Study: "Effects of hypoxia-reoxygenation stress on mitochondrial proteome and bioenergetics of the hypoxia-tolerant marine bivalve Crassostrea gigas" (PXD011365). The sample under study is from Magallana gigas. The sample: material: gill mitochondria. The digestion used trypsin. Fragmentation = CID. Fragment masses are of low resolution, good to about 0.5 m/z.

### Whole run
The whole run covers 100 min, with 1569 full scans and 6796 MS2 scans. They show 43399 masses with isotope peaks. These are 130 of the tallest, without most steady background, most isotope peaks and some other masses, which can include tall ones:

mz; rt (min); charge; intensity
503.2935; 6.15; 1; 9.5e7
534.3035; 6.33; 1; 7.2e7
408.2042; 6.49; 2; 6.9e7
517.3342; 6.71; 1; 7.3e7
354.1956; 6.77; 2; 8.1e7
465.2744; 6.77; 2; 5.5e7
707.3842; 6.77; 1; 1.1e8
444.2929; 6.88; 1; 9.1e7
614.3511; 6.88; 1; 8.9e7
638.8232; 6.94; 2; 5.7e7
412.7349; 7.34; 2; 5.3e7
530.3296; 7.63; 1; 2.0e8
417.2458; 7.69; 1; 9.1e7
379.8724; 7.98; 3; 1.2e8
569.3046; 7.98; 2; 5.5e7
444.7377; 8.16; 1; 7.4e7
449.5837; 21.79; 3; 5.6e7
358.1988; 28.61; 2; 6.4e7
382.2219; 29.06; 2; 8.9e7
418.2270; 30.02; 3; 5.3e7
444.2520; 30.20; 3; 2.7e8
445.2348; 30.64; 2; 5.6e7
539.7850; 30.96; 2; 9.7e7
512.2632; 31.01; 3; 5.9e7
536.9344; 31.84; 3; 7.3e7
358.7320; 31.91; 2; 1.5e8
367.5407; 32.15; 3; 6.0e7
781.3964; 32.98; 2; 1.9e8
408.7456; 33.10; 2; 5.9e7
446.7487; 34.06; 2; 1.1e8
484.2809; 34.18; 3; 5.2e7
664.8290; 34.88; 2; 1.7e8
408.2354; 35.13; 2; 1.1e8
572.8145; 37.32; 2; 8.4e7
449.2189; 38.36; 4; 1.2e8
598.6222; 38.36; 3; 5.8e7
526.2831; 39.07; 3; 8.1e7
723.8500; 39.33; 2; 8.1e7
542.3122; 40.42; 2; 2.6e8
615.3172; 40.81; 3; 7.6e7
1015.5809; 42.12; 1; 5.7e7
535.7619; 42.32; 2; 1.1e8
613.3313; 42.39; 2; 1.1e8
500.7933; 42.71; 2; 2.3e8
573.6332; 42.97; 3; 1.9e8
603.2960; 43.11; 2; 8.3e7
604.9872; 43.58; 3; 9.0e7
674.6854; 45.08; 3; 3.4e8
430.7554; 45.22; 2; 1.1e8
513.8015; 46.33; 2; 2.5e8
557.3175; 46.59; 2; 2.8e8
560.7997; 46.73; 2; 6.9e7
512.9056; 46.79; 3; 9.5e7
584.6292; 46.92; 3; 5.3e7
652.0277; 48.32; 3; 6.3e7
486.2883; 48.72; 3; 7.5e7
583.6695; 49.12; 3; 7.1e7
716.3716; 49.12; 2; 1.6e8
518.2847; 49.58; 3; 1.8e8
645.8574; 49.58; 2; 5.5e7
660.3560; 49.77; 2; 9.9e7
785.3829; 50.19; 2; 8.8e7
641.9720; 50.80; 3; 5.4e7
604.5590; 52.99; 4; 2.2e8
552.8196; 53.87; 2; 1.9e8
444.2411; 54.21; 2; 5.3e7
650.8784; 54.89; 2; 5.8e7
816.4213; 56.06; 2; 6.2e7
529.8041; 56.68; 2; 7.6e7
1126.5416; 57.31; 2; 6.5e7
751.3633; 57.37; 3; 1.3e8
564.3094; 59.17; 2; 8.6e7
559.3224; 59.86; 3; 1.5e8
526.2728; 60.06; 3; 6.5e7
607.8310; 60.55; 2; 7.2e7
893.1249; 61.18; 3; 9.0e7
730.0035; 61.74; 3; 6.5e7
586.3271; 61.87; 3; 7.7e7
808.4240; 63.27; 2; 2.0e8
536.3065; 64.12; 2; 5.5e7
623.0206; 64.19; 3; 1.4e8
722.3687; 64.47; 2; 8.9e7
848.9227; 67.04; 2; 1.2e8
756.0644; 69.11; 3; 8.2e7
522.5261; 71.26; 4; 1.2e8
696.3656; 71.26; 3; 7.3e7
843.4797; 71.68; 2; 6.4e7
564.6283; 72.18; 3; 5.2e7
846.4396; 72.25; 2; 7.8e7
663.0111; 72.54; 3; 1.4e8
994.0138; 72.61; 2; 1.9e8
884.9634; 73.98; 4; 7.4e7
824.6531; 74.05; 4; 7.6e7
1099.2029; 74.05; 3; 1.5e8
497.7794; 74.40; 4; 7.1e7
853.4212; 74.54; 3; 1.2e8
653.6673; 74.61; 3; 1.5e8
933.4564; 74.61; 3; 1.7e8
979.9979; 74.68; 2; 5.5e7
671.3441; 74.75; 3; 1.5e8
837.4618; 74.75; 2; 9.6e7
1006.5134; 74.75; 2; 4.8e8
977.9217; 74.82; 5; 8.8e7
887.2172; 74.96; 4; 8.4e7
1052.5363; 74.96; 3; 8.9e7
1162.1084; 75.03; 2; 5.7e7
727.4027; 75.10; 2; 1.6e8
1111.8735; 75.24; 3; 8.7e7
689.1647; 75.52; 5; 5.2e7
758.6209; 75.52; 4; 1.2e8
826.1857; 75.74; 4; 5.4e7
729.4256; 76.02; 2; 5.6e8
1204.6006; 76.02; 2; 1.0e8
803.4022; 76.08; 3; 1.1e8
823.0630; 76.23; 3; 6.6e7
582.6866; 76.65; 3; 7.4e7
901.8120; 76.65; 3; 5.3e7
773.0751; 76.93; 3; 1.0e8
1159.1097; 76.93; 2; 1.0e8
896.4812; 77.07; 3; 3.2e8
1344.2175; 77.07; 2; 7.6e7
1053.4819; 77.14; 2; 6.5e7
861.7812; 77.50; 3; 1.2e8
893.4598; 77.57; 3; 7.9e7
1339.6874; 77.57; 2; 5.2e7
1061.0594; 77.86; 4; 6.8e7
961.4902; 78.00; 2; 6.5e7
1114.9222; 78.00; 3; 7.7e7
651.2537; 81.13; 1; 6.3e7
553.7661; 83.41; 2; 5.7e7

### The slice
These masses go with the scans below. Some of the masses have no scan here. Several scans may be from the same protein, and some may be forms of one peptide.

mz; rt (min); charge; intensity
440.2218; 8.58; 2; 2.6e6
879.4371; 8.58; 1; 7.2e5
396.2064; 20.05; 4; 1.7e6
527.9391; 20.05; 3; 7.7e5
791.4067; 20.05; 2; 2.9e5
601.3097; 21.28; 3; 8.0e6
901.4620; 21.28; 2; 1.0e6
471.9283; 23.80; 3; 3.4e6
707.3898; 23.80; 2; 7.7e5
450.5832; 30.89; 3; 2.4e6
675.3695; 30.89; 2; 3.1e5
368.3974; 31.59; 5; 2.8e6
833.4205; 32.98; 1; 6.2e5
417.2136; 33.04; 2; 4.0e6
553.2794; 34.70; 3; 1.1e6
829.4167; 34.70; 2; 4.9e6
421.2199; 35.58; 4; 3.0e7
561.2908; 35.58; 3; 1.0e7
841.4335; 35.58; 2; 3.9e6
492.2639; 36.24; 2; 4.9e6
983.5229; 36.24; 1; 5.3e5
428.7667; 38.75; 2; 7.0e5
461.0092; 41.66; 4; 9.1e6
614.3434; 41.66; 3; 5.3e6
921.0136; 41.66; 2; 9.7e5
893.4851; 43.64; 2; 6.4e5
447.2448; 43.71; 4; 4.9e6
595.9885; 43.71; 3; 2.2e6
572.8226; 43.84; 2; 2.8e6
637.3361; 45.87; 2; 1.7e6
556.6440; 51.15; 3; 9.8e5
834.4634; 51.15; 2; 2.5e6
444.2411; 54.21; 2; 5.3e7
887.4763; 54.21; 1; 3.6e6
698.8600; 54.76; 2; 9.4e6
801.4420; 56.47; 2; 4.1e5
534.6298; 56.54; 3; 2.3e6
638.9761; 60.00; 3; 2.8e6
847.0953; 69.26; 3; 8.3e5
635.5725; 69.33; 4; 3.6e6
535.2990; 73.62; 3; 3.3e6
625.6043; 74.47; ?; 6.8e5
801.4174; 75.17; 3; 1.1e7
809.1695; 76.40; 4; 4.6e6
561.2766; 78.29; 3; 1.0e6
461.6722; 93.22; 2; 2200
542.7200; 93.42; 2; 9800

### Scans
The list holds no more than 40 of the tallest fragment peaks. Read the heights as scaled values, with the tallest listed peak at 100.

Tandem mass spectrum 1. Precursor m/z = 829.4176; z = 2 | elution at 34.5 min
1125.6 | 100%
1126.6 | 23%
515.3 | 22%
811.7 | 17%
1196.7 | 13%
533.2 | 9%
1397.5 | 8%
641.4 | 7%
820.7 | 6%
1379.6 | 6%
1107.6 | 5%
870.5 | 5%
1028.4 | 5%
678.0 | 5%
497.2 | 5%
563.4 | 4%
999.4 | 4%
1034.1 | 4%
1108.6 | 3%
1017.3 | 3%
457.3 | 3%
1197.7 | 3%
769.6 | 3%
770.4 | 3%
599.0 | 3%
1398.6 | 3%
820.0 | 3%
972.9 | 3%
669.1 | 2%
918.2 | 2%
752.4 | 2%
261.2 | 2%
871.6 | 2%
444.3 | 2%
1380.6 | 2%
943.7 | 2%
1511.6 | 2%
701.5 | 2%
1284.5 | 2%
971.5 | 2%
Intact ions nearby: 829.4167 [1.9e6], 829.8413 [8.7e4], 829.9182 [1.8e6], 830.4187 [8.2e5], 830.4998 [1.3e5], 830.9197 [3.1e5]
Explained peaks:
1125.6,y11
1126.6,y11 isotope
515.3,b6-H2O or y10^2+
1196.7,y12
533.2,b6
1397.5,b15
641.4,y6
1379.6,b15-H2O
1107.6,y11-H2O
870.5,y8
1028.4,y10
678.0,y14^2+
563.4,y11^2+
999.4,b11-H2O
1017.3,b11
1197.7,y12 isotope
769.6,y7
599.0,y12^2+
1398.6,b15 isotope
752.4,y7-NH3
261.2,y2
871.6,y8 isotope
1284.5,b14
971.5,y9
Potential peptides:
* MGDGTAPGTTQGPLINK - 99%

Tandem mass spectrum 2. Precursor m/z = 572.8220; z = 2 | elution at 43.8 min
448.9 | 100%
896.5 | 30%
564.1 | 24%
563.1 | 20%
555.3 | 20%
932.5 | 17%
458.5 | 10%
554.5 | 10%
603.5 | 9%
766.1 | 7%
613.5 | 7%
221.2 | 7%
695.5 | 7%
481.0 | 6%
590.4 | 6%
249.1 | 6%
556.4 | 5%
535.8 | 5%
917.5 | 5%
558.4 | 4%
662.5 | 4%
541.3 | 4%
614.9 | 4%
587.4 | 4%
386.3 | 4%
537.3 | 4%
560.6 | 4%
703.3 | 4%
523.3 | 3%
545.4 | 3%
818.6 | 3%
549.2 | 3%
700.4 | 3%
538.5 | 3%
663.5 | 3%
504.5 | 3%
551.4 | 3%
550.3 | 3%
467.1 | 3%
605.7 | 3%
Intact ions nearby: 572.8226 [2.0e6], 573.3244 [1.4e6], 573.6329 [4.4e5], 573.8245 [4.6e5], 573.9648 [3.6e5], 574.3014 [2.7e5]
Explained peaks:
564.1,precursor-H2O^2+
555.3,b5
932.5,y8
590.4,y5
556.4,b5 isotope
537.3,b5-H2O
703.3,y6
523.3,y9^2+
818.6,y7
Potential peptides:
* VLNDLNSLTR - 90%

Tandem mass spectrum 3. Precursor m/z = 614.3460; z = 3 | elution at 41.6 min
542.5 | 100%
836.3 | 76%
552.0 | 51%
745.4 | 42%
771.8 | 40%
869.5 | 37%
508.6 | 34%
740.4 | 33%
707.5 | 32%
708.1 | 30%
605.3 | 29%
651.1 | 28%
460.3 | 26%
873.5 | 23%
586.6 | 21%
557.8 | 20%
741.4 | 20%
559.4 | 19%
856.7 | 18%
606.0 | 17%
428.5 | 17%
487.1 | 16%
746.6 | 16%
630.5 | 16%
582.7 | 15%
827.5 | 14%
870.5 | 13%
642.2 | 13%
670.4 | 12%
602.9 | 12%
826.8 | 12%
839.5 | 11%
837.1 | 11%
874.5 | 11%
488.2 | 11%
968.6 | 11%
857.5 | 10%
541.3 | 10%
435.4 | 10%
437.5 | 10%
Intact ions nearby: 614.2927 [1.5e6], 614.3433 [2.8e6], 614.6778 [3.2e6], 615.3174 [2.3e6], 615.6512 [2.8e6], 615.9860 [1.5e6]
Explained peaks:
836.3,y16^2+
745.4,y8
771.8,y15^2+
869.5,b8
707.5,y14^2+
651.1,y13^2+
460.3,y5
873.5,y9
586.6,y12^2+
559.4,y6
487.1,y10^2+
746.6,y8 isotope
630.5,y7
870.5,b8 isotope
642.2,b12^2+ or y13-H2O^2+
670.4,b6
874.5,y9 isotope
968.6,b9
541.3,b5
435.4,b8^2+
437.5,y9^2+
Potential peptides:
* AVEKIEAQVQDAVGKGAK - 99%

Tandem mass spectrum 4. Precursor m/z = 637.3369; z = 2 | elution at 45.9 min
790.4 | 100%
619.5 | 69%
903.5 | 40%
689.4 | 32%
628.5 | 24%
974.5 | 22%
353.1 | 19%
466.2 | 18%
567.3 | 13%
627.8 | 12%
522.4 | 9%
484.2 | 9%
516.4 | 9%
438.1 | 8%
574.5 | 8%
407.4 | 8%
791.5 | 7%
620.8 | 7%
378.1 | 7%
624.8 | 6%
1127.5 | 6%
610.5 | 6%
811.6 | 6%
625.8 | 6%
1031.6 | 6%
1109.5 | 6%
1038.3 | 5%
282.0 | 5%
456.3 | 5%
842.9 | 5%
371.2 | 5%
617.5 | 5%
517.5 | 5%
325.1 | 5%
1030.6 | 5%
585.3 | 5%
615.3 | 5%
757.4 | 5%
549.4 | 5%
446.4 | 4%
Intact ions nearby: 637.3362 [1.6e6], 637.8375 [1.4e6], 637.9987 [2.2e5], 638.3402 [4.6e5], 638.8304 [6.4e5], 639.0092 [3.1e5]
Explained peaks:
790.4,y7
903.5,y8
689.4,y6
628.5,precursor-H2O^2+
974.5,y9
353.1,b4-H2O
466.2,b5-H2O
567.3,b6-H2O
484.2,b5
574.5,y5
791.5,y7 isotope
1127.5,b11
1109.5,b11-H2O
456.3,a5
371.2,b4
585.3,b6
446.4,y4
Potential peptides:
* EGLALTDQDLAK - 99%

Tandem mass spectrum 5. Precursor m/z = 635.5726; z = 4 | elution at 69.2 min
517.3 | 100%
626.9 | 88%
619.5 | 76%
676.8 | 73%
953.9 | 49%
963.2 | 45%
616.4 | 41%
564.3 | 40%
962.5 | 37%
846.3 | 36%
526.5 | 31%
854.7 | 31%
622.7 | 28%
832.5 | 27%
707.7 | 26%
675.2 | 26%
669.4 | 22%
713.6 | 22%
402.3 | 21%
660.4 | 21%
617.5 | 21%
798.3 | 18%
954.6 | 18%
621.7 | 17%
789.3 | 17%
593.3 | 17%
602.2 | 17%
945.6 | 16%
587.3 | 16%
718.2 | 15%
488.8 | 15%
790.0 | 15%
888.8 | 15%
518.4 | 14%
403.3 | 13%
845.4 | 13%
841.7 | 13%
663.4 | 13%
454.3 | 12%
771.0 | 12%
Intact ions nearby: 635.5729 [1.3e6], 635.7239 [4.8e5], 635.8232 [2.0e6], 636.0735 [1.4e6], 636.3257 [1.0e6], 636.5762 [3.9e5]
Explained peaks:
517.3,y4
616.4,y5
962.5,b17^2+
854.7,b15^2+
832.5,y7
713.6,b19^3+
402.3,y3
617.5,y5 isotope
798.3,b14^2+
945.6,y8
587.3,y10^2+
518.4,y4 isotope
771.0,y20^3+
Potential peptides:
* QTGEKVTEDQLHDILSEVDLNR - 90%

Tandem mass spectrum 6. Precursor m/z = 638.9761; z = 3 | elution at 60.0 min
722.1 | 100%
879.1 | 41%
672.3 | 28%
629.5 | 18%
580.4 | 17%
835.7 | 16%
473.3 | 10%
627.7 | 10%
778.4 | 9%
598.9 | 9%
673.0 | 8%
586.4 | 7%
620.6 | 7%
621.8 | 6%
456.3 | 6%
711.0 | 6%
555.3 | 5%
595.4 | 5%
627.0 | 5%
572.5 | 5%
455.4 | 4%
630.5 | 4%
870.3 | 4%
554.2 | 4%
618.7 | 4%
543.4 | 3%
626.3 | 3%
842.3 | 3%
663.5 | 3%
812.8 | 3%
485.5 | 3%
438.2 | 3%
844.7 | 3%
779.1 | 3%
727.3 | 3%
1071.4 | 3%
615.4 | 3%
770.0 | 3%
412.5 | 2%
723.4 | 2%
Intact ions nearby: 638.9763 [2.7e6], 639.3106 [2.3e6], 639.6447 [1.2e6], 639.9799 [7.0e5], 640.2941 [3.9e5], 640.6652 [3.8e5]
Explained peaks:
722.1,y12^2+
879.1,y15^2+
672.3,y11^2+
580.4,y15-H2O^3+
835.7,y14^2+
473.3,b5
778.4,y13^2+
598.9,y10^2+
456.3,b5-NH3
595.4,y4
572.5,b6
455.4,b5-H2O
Potential peptides:
* SASNIVFSNGDLDPWHR - 99%

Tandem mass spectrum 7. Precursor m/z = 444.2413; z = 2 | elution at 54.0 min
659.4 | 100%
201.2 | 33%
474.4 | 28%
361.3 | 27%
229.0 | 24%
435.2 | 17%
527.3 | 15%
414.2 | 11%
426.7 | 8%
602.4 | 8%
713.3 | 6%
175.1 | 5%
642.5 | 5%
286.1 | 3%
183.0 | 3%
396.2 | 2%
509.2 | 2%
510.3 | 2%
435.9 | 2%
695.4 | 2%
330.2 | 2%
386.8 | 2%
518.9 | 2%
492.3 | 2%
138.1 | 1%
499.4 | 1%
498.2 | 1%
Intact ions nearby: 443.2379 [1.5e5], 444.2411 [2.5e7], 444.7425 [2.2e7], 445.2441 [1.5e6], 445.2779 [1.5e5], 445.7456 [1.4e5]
Explained peaks:
659.4,y5
201.2,a2
474.4,y3
361.3,y2
229.0,b2
435.2,precursor-H2O^2+
527.3,b5
414.2,b4
602.4,y4
713.3,b6
175.1,y1
642.5,y5-NH3
286.1,b3
396.2,b4-H2O
509.2,b5-H2O
Potential peptides:
* DLGQIWR - 99%

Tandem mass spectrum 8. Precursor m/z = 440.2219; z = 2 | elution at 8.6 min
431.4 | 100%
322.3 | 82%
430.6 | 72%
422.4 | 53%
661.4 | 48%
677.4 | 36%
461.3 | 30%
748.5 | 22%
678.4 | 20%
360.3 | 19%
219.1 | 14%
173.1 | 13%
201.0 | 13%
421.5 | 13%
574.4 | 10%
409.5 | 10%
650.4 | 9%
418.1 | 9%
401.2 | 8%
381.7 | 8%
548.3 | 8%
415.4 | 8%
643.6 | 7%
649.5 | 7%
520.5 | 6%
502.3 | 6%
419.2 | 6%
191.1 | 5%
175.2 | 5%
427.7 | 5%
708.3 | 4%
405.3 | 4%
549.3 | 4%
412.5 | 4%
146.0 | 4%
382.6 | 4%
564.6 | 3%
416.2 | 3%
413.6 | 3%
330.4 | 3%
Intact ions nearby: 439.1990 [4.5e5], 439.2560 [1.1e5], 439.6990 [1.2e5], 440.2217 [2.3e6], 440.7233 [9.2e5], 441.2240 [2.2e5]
Explained peaks:
431.4,precursor-H2O^2+
322.3,y6-H2O^2+
661.4,y6
461.3,y4
748.5,y7
360.3,y3
219.1,b2
201.0,b2-H2O
574.4,y5
401.2,b4-H2O
643.6,y6-H2O
502.3,b5-H2O
419.2,b4
191.1,a2
175.2,y1
Potential peptides:
* MSSLTGQR - 99%

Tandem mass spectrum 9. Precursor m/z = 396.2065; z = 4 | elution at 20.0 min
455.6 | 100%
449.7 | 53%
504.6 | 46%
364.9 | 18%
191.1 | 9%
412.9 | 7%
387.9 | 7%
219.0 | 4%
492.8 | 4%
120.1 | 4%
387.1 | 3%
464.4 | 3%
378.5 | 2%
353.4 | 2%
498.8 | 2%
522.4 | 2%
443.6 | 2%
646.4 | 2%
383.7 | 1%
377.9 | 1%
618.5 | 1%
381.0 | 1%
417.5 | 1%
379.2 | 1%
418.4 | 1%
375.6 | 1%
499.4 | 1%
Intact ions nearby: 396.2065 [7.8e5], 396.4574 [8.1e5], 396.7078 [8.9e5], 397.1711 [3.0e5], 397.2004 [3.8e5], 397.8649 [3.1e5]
Explained peaks:
455.6,y11^3+
504.6,y12^3+
191.1,a2
412.9,y10^3+
219.0,b2
120.1,immonium F
Potential peptides:
* AFQSWKETTAKER - 95%

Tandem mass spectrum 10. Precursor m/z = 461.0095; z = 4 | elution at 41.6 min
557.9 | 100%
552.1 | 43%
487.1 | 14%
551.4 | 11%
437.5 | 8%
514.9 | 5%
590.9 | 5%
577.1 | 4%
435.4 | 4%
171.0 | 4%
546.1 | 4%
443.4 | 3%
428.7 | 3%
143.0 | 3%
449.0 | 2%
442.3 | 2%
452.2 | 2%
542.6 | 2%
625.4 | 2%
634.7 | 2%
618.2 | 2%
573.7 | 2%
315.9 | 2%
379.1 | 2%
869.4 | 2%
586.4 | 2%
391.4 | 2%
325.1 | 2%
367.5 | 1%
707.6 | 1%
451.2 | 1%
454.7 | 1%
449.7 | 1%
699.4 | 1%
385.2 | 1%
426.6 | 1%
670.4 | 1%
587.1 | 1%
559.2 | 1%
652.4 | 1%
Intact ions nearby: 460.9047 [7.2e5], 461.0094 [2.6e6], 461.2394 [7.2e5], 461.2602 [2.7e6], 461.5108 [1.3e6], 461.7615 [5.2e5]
Same neutral mass as scan 3, in a different charge state and at about the same time. The peaks in common include scan 3's b8^2+, y9^2+ and y10^2+.
Explained peaks:
557.9,y16^3+
552.1,y16-H2O^3+ or y16-NH3^3+
487.1,y10^2+
437.5,y9^2+
514.9,y15^3+
590.9,y17^3+
435.4,b8^2+
171.0,b2
143.0,a2
442.3,y5-H2O
Potential peptides:
* AVEKIEAQVQDAVGKGAK - 99%

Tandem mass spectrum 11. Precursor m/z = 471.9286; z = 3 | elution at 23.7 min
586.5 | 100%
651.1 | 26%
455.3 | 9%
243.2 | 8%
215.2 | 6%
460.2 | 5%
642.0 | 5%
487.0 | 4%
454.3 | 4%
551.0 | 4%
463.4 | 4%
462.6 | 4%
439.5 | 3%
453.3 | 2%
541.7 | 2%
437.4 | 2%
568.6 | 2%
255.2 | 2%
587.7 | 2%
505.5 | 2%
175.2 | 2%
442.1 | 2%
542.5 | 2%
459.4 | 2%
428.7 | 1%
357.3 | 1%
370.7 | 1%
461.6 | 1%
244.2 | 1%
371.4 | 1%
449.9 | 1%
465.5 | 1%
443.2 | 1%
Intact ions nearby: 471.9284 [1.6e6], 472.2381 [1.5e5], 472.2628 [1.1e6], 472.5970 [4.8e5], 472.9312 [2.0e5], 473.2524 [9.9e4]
Compared with scan 3, the neutral mass is about 427.25 Da lighter. The peaks in common include that scan's y5, y10^2+, y12^2+ and y13^2+. Shifted by that mass: scan 3's b6 to 243.2 (b2 here).
Explained peaks:
586.5,y12^2+
651.1,y13^2+
243.2,b2
215.2,a2
460.2,y5
642.0,y13-H2O^2+
487.0,y10^2+
551.0,y11^2+
Potential peptides:
* IEAQVQDAVGKGAK - 90%

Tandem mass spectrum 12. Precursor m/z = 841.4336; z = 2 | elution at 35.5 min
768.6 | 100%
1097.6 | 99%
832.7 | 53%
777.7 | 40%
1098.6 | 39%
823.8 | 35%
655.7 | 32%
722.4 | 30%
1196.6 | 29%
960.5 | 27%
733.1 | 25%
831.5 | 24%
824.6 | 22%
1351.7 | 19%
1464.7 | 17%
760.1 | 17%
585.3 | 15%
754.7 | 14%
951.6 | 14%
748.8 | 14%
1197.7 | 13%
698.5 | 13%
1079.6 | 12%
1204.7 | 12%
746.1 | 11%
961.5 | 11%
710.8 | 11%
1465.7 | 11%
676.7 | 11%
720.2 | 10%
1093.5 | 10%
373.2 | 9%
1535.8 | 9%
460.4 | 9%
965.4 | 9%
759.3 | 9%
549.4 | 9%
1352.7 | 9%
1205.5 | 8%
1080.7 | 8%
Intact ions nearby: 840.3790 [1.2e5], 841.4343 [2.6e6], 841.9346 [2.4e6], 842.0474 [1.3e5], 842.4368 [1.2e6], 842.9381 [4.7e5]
Explained peaks:
768.6,b13^2+
1097.6,y9
832.7,precursor-H2O^2+
1098.6,y9 isotope
655.7,y11^2+
722.4,b6
1196.6,y10
960.5,y8
831.5,y7
1351.7,b11
1464.7,b12
585.3,b5
748.8,y13^2+
1197.7,y10 isotope
1079.6,y9-H2O
1204.7,b10-H2O
961.5,y8 isotope
1465.7,b12 isotope
720.2,y12^2+
1093.5,b9
373.2,b3
1535.8,b13
460.4,y4
965.4,b8
549.4,y9^2+
1352.7,b11 isotope
1080.7,y9-H2O isotope
Potential peptides:
* WGELVHENKEELAK - 99%

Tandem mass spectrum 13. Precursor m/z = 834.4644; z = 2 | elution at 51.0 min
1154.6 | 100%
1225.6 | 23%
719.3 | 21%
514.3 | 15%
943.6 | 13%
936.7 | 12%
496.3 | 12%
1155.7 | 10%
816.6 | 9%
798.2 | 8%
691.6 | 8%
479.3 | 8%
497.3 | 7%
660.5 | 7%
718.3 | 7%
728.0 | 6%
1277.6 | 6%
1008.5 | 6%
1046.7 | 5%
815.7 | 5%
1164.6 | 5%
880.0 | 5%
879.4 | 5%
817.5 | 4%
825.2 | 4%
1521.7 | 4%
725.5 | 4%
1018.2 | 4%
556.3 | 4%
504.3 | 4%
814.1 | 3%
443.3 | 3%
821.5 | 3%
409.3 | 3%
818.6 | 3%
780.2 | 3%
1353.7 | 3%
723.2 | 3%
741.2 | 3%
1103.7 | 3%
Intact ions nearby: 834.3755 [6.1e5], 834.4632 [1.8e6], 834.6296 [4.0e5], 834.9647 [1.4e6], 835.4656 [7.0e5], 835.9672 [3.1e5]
Explained peaks:
1154.6,y11
1225.6,y12
719.3,y14-H2O^2+ or y14-NH3^2+
514.3,b6
943.6,y9
496.3,b6-H2O
1155.7,y11 isotope
660.5,y6
728.0,y14^2+
1277.6,b14
1008.5,b11
1164.6,b13
1521.7,b16
725.5,b8
504.3,y4
443.3,b5
1353.7,y13
Potential peptides:
* GGVTQAPNPSVGVIMIK - 99%

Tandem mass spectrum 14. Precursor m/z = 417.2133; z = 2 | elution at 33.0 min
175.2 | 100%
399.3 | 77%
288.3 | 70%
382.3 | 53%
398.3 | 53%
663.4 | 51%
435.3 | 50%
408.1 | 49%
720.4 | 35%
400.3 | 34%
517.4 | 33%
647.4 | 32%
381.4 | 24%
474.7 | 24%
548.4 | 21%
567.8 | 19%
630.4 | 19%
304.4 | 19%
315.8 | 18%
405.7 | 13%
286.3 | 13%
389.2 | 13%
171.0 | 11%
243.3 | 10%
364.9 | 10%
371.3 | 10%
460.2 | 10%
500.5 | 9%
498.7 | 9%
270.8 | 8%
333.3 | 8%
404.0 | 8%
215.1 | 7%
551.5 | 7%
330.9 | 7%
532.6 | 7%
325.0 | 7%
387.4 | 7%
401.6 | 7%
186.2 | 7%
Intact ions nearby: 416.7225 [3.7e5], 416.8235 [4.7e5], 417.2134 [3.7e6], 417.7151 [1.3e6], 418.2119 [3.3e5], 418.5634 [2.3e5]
Explained peaks:
175.2,y1
399.3,b4
663.4,y5
435.3,y3
408.1,precursor-H2O^2+
720.4,y6
381.4,b4-H2O
548.4,y4
304.4,y2
286.3,b3
371.3,a4
Potential peptides:
* LGDLMER - 99%

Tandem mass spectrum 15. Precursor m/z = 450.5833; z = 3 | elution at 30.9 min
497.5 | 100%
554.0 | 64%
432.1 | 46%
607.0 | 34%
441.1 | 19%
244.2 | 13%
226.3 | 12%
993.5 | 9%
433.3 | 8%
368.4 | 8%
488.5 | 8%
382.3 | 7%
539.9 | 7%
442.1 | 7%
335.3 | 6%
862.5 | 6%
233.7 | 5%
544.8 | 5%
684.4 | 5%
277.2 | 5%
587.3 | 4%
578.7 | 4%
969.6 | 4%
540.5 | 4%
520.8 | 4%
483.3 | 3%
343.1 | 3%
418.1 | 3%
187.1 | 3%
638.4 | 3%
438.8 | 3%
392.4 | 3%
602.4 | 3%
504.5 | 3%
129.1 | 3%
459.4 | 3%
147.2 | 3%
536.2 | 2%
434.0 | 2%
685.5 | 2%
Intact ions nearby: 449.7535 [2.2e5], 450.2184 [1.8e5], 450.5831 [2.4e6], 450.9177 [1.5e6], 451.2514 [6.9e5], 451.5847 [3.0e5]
Explained peaks:
497.5,b9^2+
554.0,b10^2+
432.1,b8^2+
607.0,y11^2+
244.2,y2
226.3,y2-H2O
993.5,b9
382.3,b7^2+
862.5,b8
233.7,b4^2+
544.8,b10-H2O^2+
277.2,b5^2+
587.3,y5
520.8,y9^2+
602.4,b11^2+
129.1,y1-H2O
147.2,y1
536.2,b5-NH3
Potential peptides:
* HGDRSPIVMLPK - 99%

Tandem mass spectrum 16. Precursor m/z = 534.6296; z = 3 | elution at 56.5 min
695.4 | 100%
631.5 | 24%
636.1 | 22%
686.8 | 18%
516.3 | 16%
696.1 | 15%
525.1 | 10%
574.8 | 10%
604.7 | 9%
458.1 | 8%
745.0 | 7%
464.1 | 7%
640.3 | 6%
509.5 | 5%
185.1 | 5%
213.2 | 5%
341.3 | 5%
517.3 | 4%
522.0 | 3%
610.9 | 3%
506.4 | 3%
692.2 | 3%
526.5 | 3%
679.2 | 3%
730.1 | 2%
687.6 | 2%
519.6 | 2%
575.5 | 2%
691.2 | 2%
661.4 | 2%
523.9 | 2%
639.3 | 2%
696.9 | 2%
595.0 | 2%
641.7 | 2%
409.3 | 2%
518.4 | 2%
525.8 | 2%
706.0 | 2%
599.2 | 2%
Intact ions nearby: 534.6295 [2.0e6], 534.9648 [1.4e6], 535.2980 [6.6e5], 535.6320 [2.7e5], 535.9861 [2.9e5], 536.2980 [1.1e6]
Explained peaks:
695.4,y11^2+
631.5,y10^2+
686.8,y11-NH3^2+ or y11-H2O^2+
574.8,y9^2+
745.0,y12^2+
509.5,y8^2+
185.1,a2
213.2,b2
341.3,b3
409.3,y6^2+
Potential peptides:
* IVQIMAEELKWNK - 99%

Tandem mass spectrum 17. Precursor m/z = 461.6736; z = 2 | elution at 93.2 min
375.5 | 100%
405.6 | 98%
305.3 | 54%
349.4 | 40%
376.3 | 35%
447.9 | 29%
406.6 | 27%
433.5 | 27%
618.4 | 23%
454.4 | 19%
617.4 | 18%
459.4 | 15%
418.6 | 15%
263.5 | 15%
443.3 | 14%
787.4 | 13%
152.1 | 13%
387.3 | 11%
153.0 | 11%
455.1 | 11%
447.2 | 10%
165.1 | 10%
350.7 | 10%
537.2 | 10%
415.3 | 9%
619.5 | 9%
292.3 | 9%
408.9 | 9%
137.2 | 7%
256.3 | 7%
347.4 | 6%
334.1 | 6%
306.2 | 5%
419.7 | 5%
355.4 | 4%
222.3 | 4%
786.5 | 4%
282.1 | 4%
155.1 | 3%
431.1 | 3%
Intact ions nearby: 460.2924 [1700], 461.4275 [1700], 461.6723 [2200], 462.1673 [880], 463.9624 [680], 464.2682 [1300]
Explained peaks: no ion series assigned
Potential peptides: no reliable match

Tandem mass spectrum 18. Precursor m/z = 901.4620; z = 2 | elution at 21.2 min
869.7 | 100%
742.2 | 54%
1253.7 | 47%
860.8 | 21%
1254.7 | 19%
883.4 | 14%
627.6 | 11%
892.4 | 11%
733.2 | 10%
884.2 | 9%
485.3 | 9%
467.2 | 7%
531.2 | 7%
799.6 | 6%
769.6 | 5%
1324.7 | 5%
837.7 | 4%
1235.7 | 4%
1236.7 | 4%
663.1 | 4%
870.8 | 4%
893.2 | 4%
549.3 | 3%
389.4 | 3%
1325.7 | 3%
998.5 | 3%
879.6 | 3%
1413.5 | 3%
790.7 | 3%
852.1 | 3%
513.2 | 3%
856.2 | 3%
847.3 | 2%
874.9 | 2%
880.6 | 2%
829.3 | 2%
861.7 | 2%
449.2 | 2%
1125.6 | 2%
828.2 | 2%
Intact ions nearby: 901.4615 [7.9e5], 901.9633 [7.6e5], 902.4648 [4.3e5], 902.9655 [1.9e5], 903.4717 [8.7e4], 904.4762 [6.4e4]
Explained peaks:
742.2,y15^2+
1253.7,y12
1254.7,y12 isotope
627.6,y12^2+
892.4,precursor-H2O^2+
733.2,y15-H2O^2+
485.3,y4-NH3
531.2,b6-H2O
799.6,y16^2+
769.6,y7
1324.7,y13
1235.7,y12-H2O
663.1,y13^2+
549.3,b6
389.4,y3
1325.7,y13 isotope
998.5,y9
879.6,y8-H2O
828.2,y17^2+
Potential peptides:
* M(ox)GDGTAPGTTQGPLINKK - 90%

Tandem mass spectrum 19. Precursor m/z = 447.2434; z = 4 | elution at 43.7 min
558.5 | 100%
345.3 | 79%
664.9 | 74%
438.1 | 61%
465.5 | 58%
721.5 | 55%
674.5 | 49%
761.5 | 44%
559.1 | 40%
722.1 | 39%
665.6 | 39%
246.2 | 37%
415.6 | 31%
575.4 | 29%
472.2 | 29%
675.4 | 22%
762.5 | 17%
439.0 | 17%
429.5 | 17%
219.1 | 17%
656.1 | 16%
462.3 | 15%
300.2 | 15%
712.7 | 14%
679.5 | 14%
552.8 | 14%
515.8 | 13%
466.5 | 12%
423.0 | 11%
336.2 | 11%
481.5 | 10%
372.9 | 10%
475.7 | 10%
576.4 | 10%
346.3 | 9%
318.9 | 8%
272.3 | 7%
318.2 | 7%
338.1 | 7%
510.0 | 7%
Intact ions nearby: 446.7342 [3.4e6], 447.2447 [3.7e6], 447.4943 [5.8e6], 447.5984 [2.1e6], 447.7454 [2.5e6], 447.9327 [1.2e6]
Explained peaks:
558.5,y5
345.3,b3
664.9,y12^2+
465.5,b9^2+
721.5,y13^2+
246.2,y2
429.5,y7^2+
656.1,y12-H2O^2+
712.7,y13-H2O^2+
481.5,y13^3+
Potential peptides:
* QTDLDGDALWLSKPVK - 90%

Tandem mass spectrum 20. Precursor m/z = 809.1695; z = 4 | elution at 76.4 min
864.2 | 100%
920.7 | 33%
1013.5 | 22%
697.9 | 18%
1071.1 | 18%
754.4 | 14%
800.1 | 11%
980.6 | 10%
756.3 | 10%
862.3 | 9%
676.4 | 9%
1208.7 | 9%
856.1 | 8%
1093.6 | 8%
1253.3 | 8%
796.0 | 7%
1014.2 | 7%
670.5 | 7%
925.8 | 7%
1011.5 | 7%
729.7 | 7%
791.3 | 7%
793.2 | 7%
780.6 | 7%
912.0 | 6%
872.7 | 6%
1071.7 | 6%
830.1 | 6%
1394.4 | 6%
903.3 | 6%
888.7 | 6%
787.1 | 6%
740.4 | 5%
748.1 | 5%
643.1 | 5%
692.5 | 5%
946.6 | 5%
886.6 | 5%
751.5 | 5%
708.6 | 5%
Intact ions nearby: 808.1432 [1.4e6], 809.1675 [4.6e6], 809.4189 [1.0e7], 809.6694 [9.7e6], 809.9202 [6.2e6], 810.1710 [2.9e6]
Explained peaks:
864.2,y15^2+
920.7,y16^2+
1013.5,y17^2+
697.9,b11^2+
1071.1,y18^2+
754.4,b12^2+
980.6,b8
756.3,y13^2+
862.3,b14^2+
676.4,y17^3+
1208.7,b10
1093.6,b9
1253.3,b21^2+
643.1,y11^2+
692.5,y12^2+
Potential peptides:
* AELEKDYMIDWITNQVVQNITPDLEKK - 99%

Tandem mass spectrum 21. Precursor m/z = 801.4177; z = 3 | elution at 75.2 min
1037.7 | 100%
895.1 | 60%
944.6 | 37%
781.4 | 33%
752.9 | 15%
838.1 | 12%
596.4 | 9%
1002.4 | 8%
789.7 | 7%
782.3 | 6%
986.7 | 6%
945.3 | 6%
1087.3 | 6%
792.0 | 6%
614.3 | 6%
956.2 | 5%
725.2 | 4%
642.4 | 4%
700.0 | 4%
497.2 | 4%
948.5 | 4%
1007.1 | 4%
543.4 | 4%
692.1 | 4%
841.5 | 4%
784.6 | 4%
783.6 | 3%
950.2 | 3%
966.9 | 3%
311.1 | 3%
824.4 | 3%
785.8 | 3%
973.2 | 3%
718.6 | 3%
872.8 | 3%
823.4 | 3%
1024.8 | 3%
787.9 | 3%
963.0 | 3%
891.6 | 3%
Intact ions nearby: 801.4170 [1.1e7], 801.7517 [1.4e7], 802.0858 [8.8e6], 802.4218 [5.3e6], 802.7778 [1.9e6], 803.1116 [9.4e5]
Explained peaks:
1037.7,y18^2+
895.1,y16^2+
944.6,y17^2+
781.4,y14^2+
752.9,y20-H2O^3+
838.1,y15^2+
596.4,b6-H2O
1087.3,y19^2+
614.3,b6
642.4,y12^2+
700.0,y13^2+
497.2,b5-H2O
948.5,y9
543.4,y10^2+
841.5,b8
311.1,b4-H2O
824.4,b8-NH3
823.4,b8-H2O
Potential peptides:
* AGTVWVNLYDVVHPQAPFGGFK - 90%

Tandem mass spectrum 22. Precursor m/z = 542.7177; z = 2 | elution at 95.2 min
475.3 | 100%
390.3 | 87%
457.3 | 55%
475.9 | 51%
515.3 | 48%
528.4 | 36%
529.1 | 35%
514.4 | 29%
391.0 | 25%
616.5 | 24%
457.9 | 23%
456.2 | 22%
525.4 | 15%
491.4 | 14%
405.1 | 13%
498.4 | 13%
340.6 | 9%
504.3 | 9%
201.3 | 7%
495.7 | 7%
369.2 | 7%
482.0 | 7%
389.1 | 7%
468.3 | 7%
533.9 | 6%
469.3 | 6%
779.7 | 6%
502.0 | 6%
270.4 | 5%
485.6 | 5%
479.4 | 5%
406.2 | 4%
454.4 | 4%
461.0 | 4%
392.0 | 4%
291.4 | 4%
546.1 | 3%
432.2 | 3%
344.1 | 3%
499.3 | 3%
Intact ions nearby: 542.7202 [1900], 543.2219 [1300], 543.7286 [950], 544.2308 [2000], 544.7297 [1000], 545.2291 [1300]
Explained peaks: no ion series assigned
Potential peptides: unknown

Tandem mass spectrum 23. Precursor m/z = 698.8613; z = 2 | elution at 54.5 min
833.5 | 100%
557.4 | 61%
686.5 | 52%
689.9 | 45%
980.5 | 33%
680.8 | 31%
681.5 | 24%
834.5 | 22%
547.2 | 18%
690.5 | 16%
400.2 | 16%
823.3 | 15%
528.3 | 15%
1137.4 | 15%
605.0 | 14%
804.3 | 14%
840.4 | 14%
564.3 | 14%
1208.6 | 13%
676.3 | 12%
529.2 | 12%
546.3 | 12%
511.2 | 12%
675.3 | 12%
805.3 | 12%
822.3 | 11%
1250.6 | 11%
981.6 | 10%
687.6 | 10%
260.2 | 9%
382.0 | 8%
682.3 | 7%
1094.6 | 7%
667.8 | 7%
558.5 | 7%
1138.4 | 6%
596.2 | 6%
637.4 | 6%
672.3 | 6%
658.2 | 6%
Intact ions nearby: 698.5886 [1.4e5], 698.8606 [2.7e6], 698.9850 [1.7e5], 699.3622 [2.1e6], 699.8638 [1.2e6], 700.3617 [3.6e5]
Explained peaks:
833.5,y7
557.4,y5
686.5,y6
689.9,precursor-H2O^2+
980.5,y8
834.5,y7 isotope
547.2,b6-NH3
400.2,b5-NH3
823.3,b8-NH3
1137.4,b11
605.0,y11^2+
840.4,b8
564.3,b6
1208.6,y11
546.3,b6-H2O
822.3,b8-H2O
1250.6,b12
981.6,y8 isotope
687.6,y6 isotope
260.2,y2
1094.6,y9
558.5,y5 isotope
1138.4,b11 isotope
Potential peptides:
* STGGNFFEPTVLK - 99%

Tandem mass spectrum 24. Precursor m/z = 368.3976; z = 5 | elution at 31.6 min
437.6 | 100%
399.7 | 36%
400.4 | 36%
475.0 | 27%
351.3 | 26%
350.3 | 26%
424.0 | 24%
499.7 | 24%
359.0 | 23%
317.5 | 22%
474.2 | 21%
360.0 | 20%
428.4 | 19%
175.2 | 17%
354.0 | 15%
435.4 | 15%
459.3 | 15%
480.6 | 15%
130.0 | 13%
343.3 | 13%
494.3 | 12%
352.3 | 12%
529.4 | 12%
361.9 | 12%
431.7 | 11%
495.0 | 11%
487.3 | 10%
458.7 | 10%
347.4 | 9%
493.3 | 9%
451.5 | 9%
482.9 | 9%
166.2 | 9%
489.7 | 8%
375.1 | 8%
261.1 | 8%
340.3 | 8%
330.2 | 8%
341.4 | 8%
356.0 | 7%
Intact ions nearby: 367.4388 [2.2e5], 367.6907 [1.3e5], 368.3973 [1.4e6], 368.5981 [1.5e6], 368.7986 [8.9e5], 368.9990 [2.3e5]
Explained peaks:
437.6,y11^3+
399.7,y10^3+
400.4,b3
343.3,b2
529.4,b4
Potential peptides:
* RWGELVHENKEELAK - 80%

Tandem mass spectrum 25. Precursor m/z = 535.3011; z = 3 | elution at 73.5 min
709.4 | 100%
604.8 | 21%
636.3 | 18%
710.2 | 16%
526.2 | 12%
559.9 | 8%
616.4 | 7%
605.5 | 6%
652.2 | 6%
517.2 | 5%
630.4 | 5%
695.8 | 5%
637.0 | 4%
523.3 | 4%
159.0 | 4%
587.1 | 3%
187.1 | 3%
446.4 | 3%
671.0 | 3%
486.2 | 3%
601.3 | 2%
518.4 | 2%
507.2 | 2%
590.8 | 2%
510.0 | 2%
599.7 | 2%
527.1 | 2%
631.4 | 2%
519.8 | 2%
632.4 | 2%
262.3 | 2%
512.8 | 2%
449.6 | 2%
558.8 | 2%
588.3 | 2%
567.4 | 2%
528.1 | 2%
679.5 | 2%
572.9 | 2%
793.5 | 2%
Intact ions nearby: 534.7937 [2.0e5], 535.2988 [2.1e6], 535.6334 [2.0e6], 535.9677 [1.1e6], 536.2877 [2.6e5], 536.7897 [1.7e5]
Explained peaks:
709.4,y12^2+
559.9,y9^2+
616.4,y10^2+
652.2,y11^2+
517.2,y4
159.0,a2
187.1,b2
446.4,y7^2+
486.2,b5
Potential peptides:
* SVDALVQFVKDQVR - 99%

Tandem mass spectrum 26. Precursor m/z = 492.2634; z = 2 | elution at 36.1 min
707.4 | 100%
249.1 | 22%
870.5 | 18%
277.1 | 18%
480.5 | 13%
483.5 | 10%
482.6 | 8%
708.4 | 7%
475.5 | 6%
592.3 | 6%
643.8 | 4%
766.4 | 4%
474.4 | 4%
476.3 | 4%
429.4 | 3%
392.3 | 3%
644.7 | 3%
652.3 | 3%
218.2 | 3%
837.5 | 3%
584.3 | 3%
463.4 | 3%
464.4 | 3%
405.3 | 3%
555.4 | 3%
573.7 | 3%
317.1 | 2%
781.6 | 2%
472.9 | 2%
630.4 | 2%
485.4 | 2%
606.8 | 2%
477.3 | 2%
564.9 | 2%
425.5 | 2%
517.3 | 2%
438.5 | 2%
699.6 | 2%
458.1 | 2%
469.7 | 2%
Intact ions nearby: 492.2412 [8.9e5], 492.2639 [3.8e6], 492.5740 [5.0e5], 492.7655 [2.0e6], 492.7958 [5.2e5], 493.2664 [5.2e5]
Explained peaks:
707.4,y6
249.1,a2
870.5,y7
277.1,b2
483.5,precursor-H2O^2+
708.4,y6 isotope
592.3,y5
766.4,b6
392.3,b3
218.2,y2
837.5,b7
Potential peptides:
* IYDQFVAK - 99%

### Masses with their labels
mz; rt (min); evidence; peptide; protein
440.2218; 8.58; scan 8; MSSLTGQR; Glycerol-3-phosphate dehydrogenase (A0A8W8L148)
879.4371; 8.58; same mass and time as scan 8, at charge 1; MSSLTGQR; Glycerol-3-phosphate dehydrogenase (A0A8W8L148)
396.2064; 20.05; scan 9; AFQSWKETTAKER; Succinate-semialdehyde dehydrogenase, mitochondrial (K1PV02)
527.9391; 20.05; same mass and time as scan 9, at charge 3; AFQSWKETTAKER; Succinate-semialdehyde dehydrogenase, mitochondrial (K1PV02)
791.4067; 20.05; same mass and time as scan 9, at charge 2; AFQSWKETTAKER; Succinate-semialdehyde dehydrogenase, mitochondrial (K1PV02)
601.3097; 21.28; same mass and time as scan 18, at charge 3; M(ox)GDGTAPGTTQGPLINKK; Succinate-semialdehyde dehydrogenase, mitochondrial (K1PV02)
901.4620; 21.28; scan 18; M(ox)GDGTAPGTTQGPLINKK; Succinate-semialdehyde dehydrogenase, mitochondrial (K1PV02)
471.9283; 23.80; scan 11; IEAQVQDAVGKGAK; Succinate-semialdehyde dehydrogenase, mitochondrial (K1PV02)
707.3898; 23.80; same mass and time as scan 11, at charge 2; IEAQVQDAVGKGAK; Succinate-semialdehyde dehydrogenase, mitochondrial (K1PV02)
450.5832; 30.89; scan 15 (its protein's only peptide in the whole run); HGDRSPIVMLPK; Fibrillin-2 (K1QGK1) (rests on one peptide)
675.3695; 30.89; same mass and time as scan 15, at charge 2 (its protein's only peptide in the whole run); HGDRSPIVMLPK; Fibrillin-2 (K1QGK1) (rests on one peptide)
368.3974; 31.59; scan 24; RWGELVHENKEELAK (uncertain); Succinate-semialdehyde dehydrogenase, mitochondrial (K1PV02), if the peptide is right
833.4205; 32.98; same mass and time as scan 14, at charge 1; LGDLMER; Omega-crystallin (A0A8W8HN49)
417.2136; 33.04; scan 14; LGDLMER; Omega-crystallin (A0A8W8HN49)
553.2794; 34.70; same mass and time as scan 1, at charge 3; MGDGTAPGTTQGPLINK; Succinate-semialdehyde dehydrogenase, mitochondrial (K1PV02)
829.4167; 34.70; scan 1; MGDGTAPGTTQGPLINK; Succinate-semialdehyde dehydrogenase, mitochondrial (K1PV02)
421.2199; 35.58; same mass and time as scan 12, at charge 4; WGELVHENKEELAK; Succinate-semialdehyde dehydrogenase, mitochondrial (K1PV02)
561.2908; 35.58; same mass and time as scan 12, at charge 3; WGELVHENKEELAK; Succinate-semialdehyde dehydrogenase, mitochondrial (K1PV02)
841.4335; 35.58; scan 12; WGELVHENKEELAK; Succinate-semialdehyde dehydrogenase, mitochondrial (K1PV02)
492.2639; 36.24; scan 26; IYDQFVAK; Omega-crystallin (A0A8W8HN49)
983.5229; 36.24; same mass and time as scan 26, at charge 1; IYDQFVAK; Omega-crystallin (A0A8W8HN49)
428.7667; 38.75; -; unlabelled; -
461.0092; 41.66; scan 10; AVEKIEAQVQDAVGKGAK; Succinate-semialdehyde dehydrogenase, mitochondrial (K1PV02)
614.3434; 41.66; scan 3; AVEKIEAQVQDAVGKGAK; Succinate-semialdehyde dehydrogenase, mitochondrial (K1PV02)
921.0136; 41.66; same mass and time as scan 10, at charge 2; AVEKIEAQVQDAVGKGAK; Succinate-semialdehyde dehydrogenase, mitochondrial (K1PV02)
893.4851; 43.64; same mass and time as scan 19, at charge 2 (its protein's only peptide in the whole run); QTDLDGDALWLSKPVK; Sterile alpha motif domain-containing protein 9-like (A0A8W8JSG5) (rests on one peptide)
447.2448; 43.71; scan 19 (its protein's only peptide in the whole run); QTDLDGDALWLSKPVK; Sterile alpha motif domain-containing protein 9-like (A0A8W8JSG5) (rests on one peptide)
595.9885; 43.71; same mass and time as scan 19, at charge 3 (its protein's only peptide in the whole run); QTDLDGDALWLSKPVK; Sterile alpha motif domain-containing protein 9-like (A0A8W8JSG5) (rests on one peptide)
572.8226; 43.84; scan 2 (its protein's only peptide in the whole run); VLNDLNSLTR; Glycerate kinase (K1PYH1) (rests on one peptide)
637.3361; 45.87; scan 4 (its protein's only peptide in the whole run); EGLALTDQDLAK; Cytochrome P450 3A29 (K1QM68) (rests on one peptide)
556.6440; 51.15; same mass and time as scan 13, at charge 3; GGVTQAPNPSVGVIMIK; Dipeptidyl peptidase 2 (A0A8W8KXP2)
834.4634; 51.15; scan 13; GGVTQAPNPSVGVIMIK; Dipeptidyl peptidase 2 (A0A8W8KXP2)
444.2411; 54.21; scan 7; DLGQIWR; Succinate-semialdehyde dehydrogenase, mitochondrial (K1PV02)
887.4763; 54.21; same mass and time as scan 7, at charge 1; DLGQIWR; Succinate-semialdehyde dehydrogenase, mitochondrial (K1PV02)
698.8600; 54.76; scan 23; STGGNFFEPTVLK; a variant or close relative of Succinate-semialdehyde dehydrogenase, mitochondrial (K1PV02)
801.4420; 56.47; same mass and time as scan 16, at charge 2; IVQIMAEELKWNK; Glycerol-3-phosphate dehydrogenase (A0A8W8L148)
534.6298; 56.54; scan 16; IVQIMAEELKWNK; Glycerol-3-phosphate dehydrogenase (A0A8W8L148)
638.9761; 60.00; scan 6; SASNIVFSNGDLDPWHR; Dipeptidyl peptidase 2 (A0A8W8KXP2)
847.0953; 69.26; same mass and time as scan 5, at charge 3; QTGEKVTEDQLHDILSEVDLNR; Glycerol-3-phosphate dehydrogenase (A0A8W8L148)
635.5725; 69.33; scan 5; QTGEKVTEDQLHDILSEVDLNR; Glycerol-3-phosphate dehydrogenase (A0A8W8L148)
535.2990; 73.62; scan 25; SVDALVQFVKDQVR; Thioredoxin domain-containing protein (A0A8W8KVI2)
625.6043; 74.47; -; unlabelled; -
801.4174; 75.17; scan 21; AGTVWVNLYDVVHPQAPFGGFK; Omega-crystallin (A0A8W8HN49)
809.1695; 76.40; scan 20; AELEKDYMIDWITNQVVQNITPDLEKK; ATP synthase subunit b (A0A8W8J0D1)
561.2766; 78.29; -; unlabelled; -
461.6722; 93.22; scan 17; unlabelled; -
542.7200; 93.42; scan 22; unlabelled; -

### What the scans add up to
- Scans 1, 3, 7, 9, 10, 11, 12, 18 and 23: 8 peptides of Succinate-semialdehyde dehydrogenase, mitochondrial (CGI_10008392, K1PV02, Magallana gigas) or of its close relatives. Scan 24 may belong here too.
- Scans 5, 8 and 16: 3 peptides of Glycerol-3-phosphate dehydrogenase (A0A8W8L148, Magallana gigas). These scans cover residues 508-515, 570-582 and 649-670 of its 743 residues.
- Scans 6 and 13: 2 peptides of Dipeptidyl peptidase 2 (A0A8W8KXP2, Magallana gigas). These scans cover residues 398-431 of its 472 residues.
- Scans 14, 21 and 26: 3 peptides of Omega-crystallin (A0A8W8HN49, Magallana gigas). These scans cover residues 87-93, 309-316 and 445-466 of its 497 residues.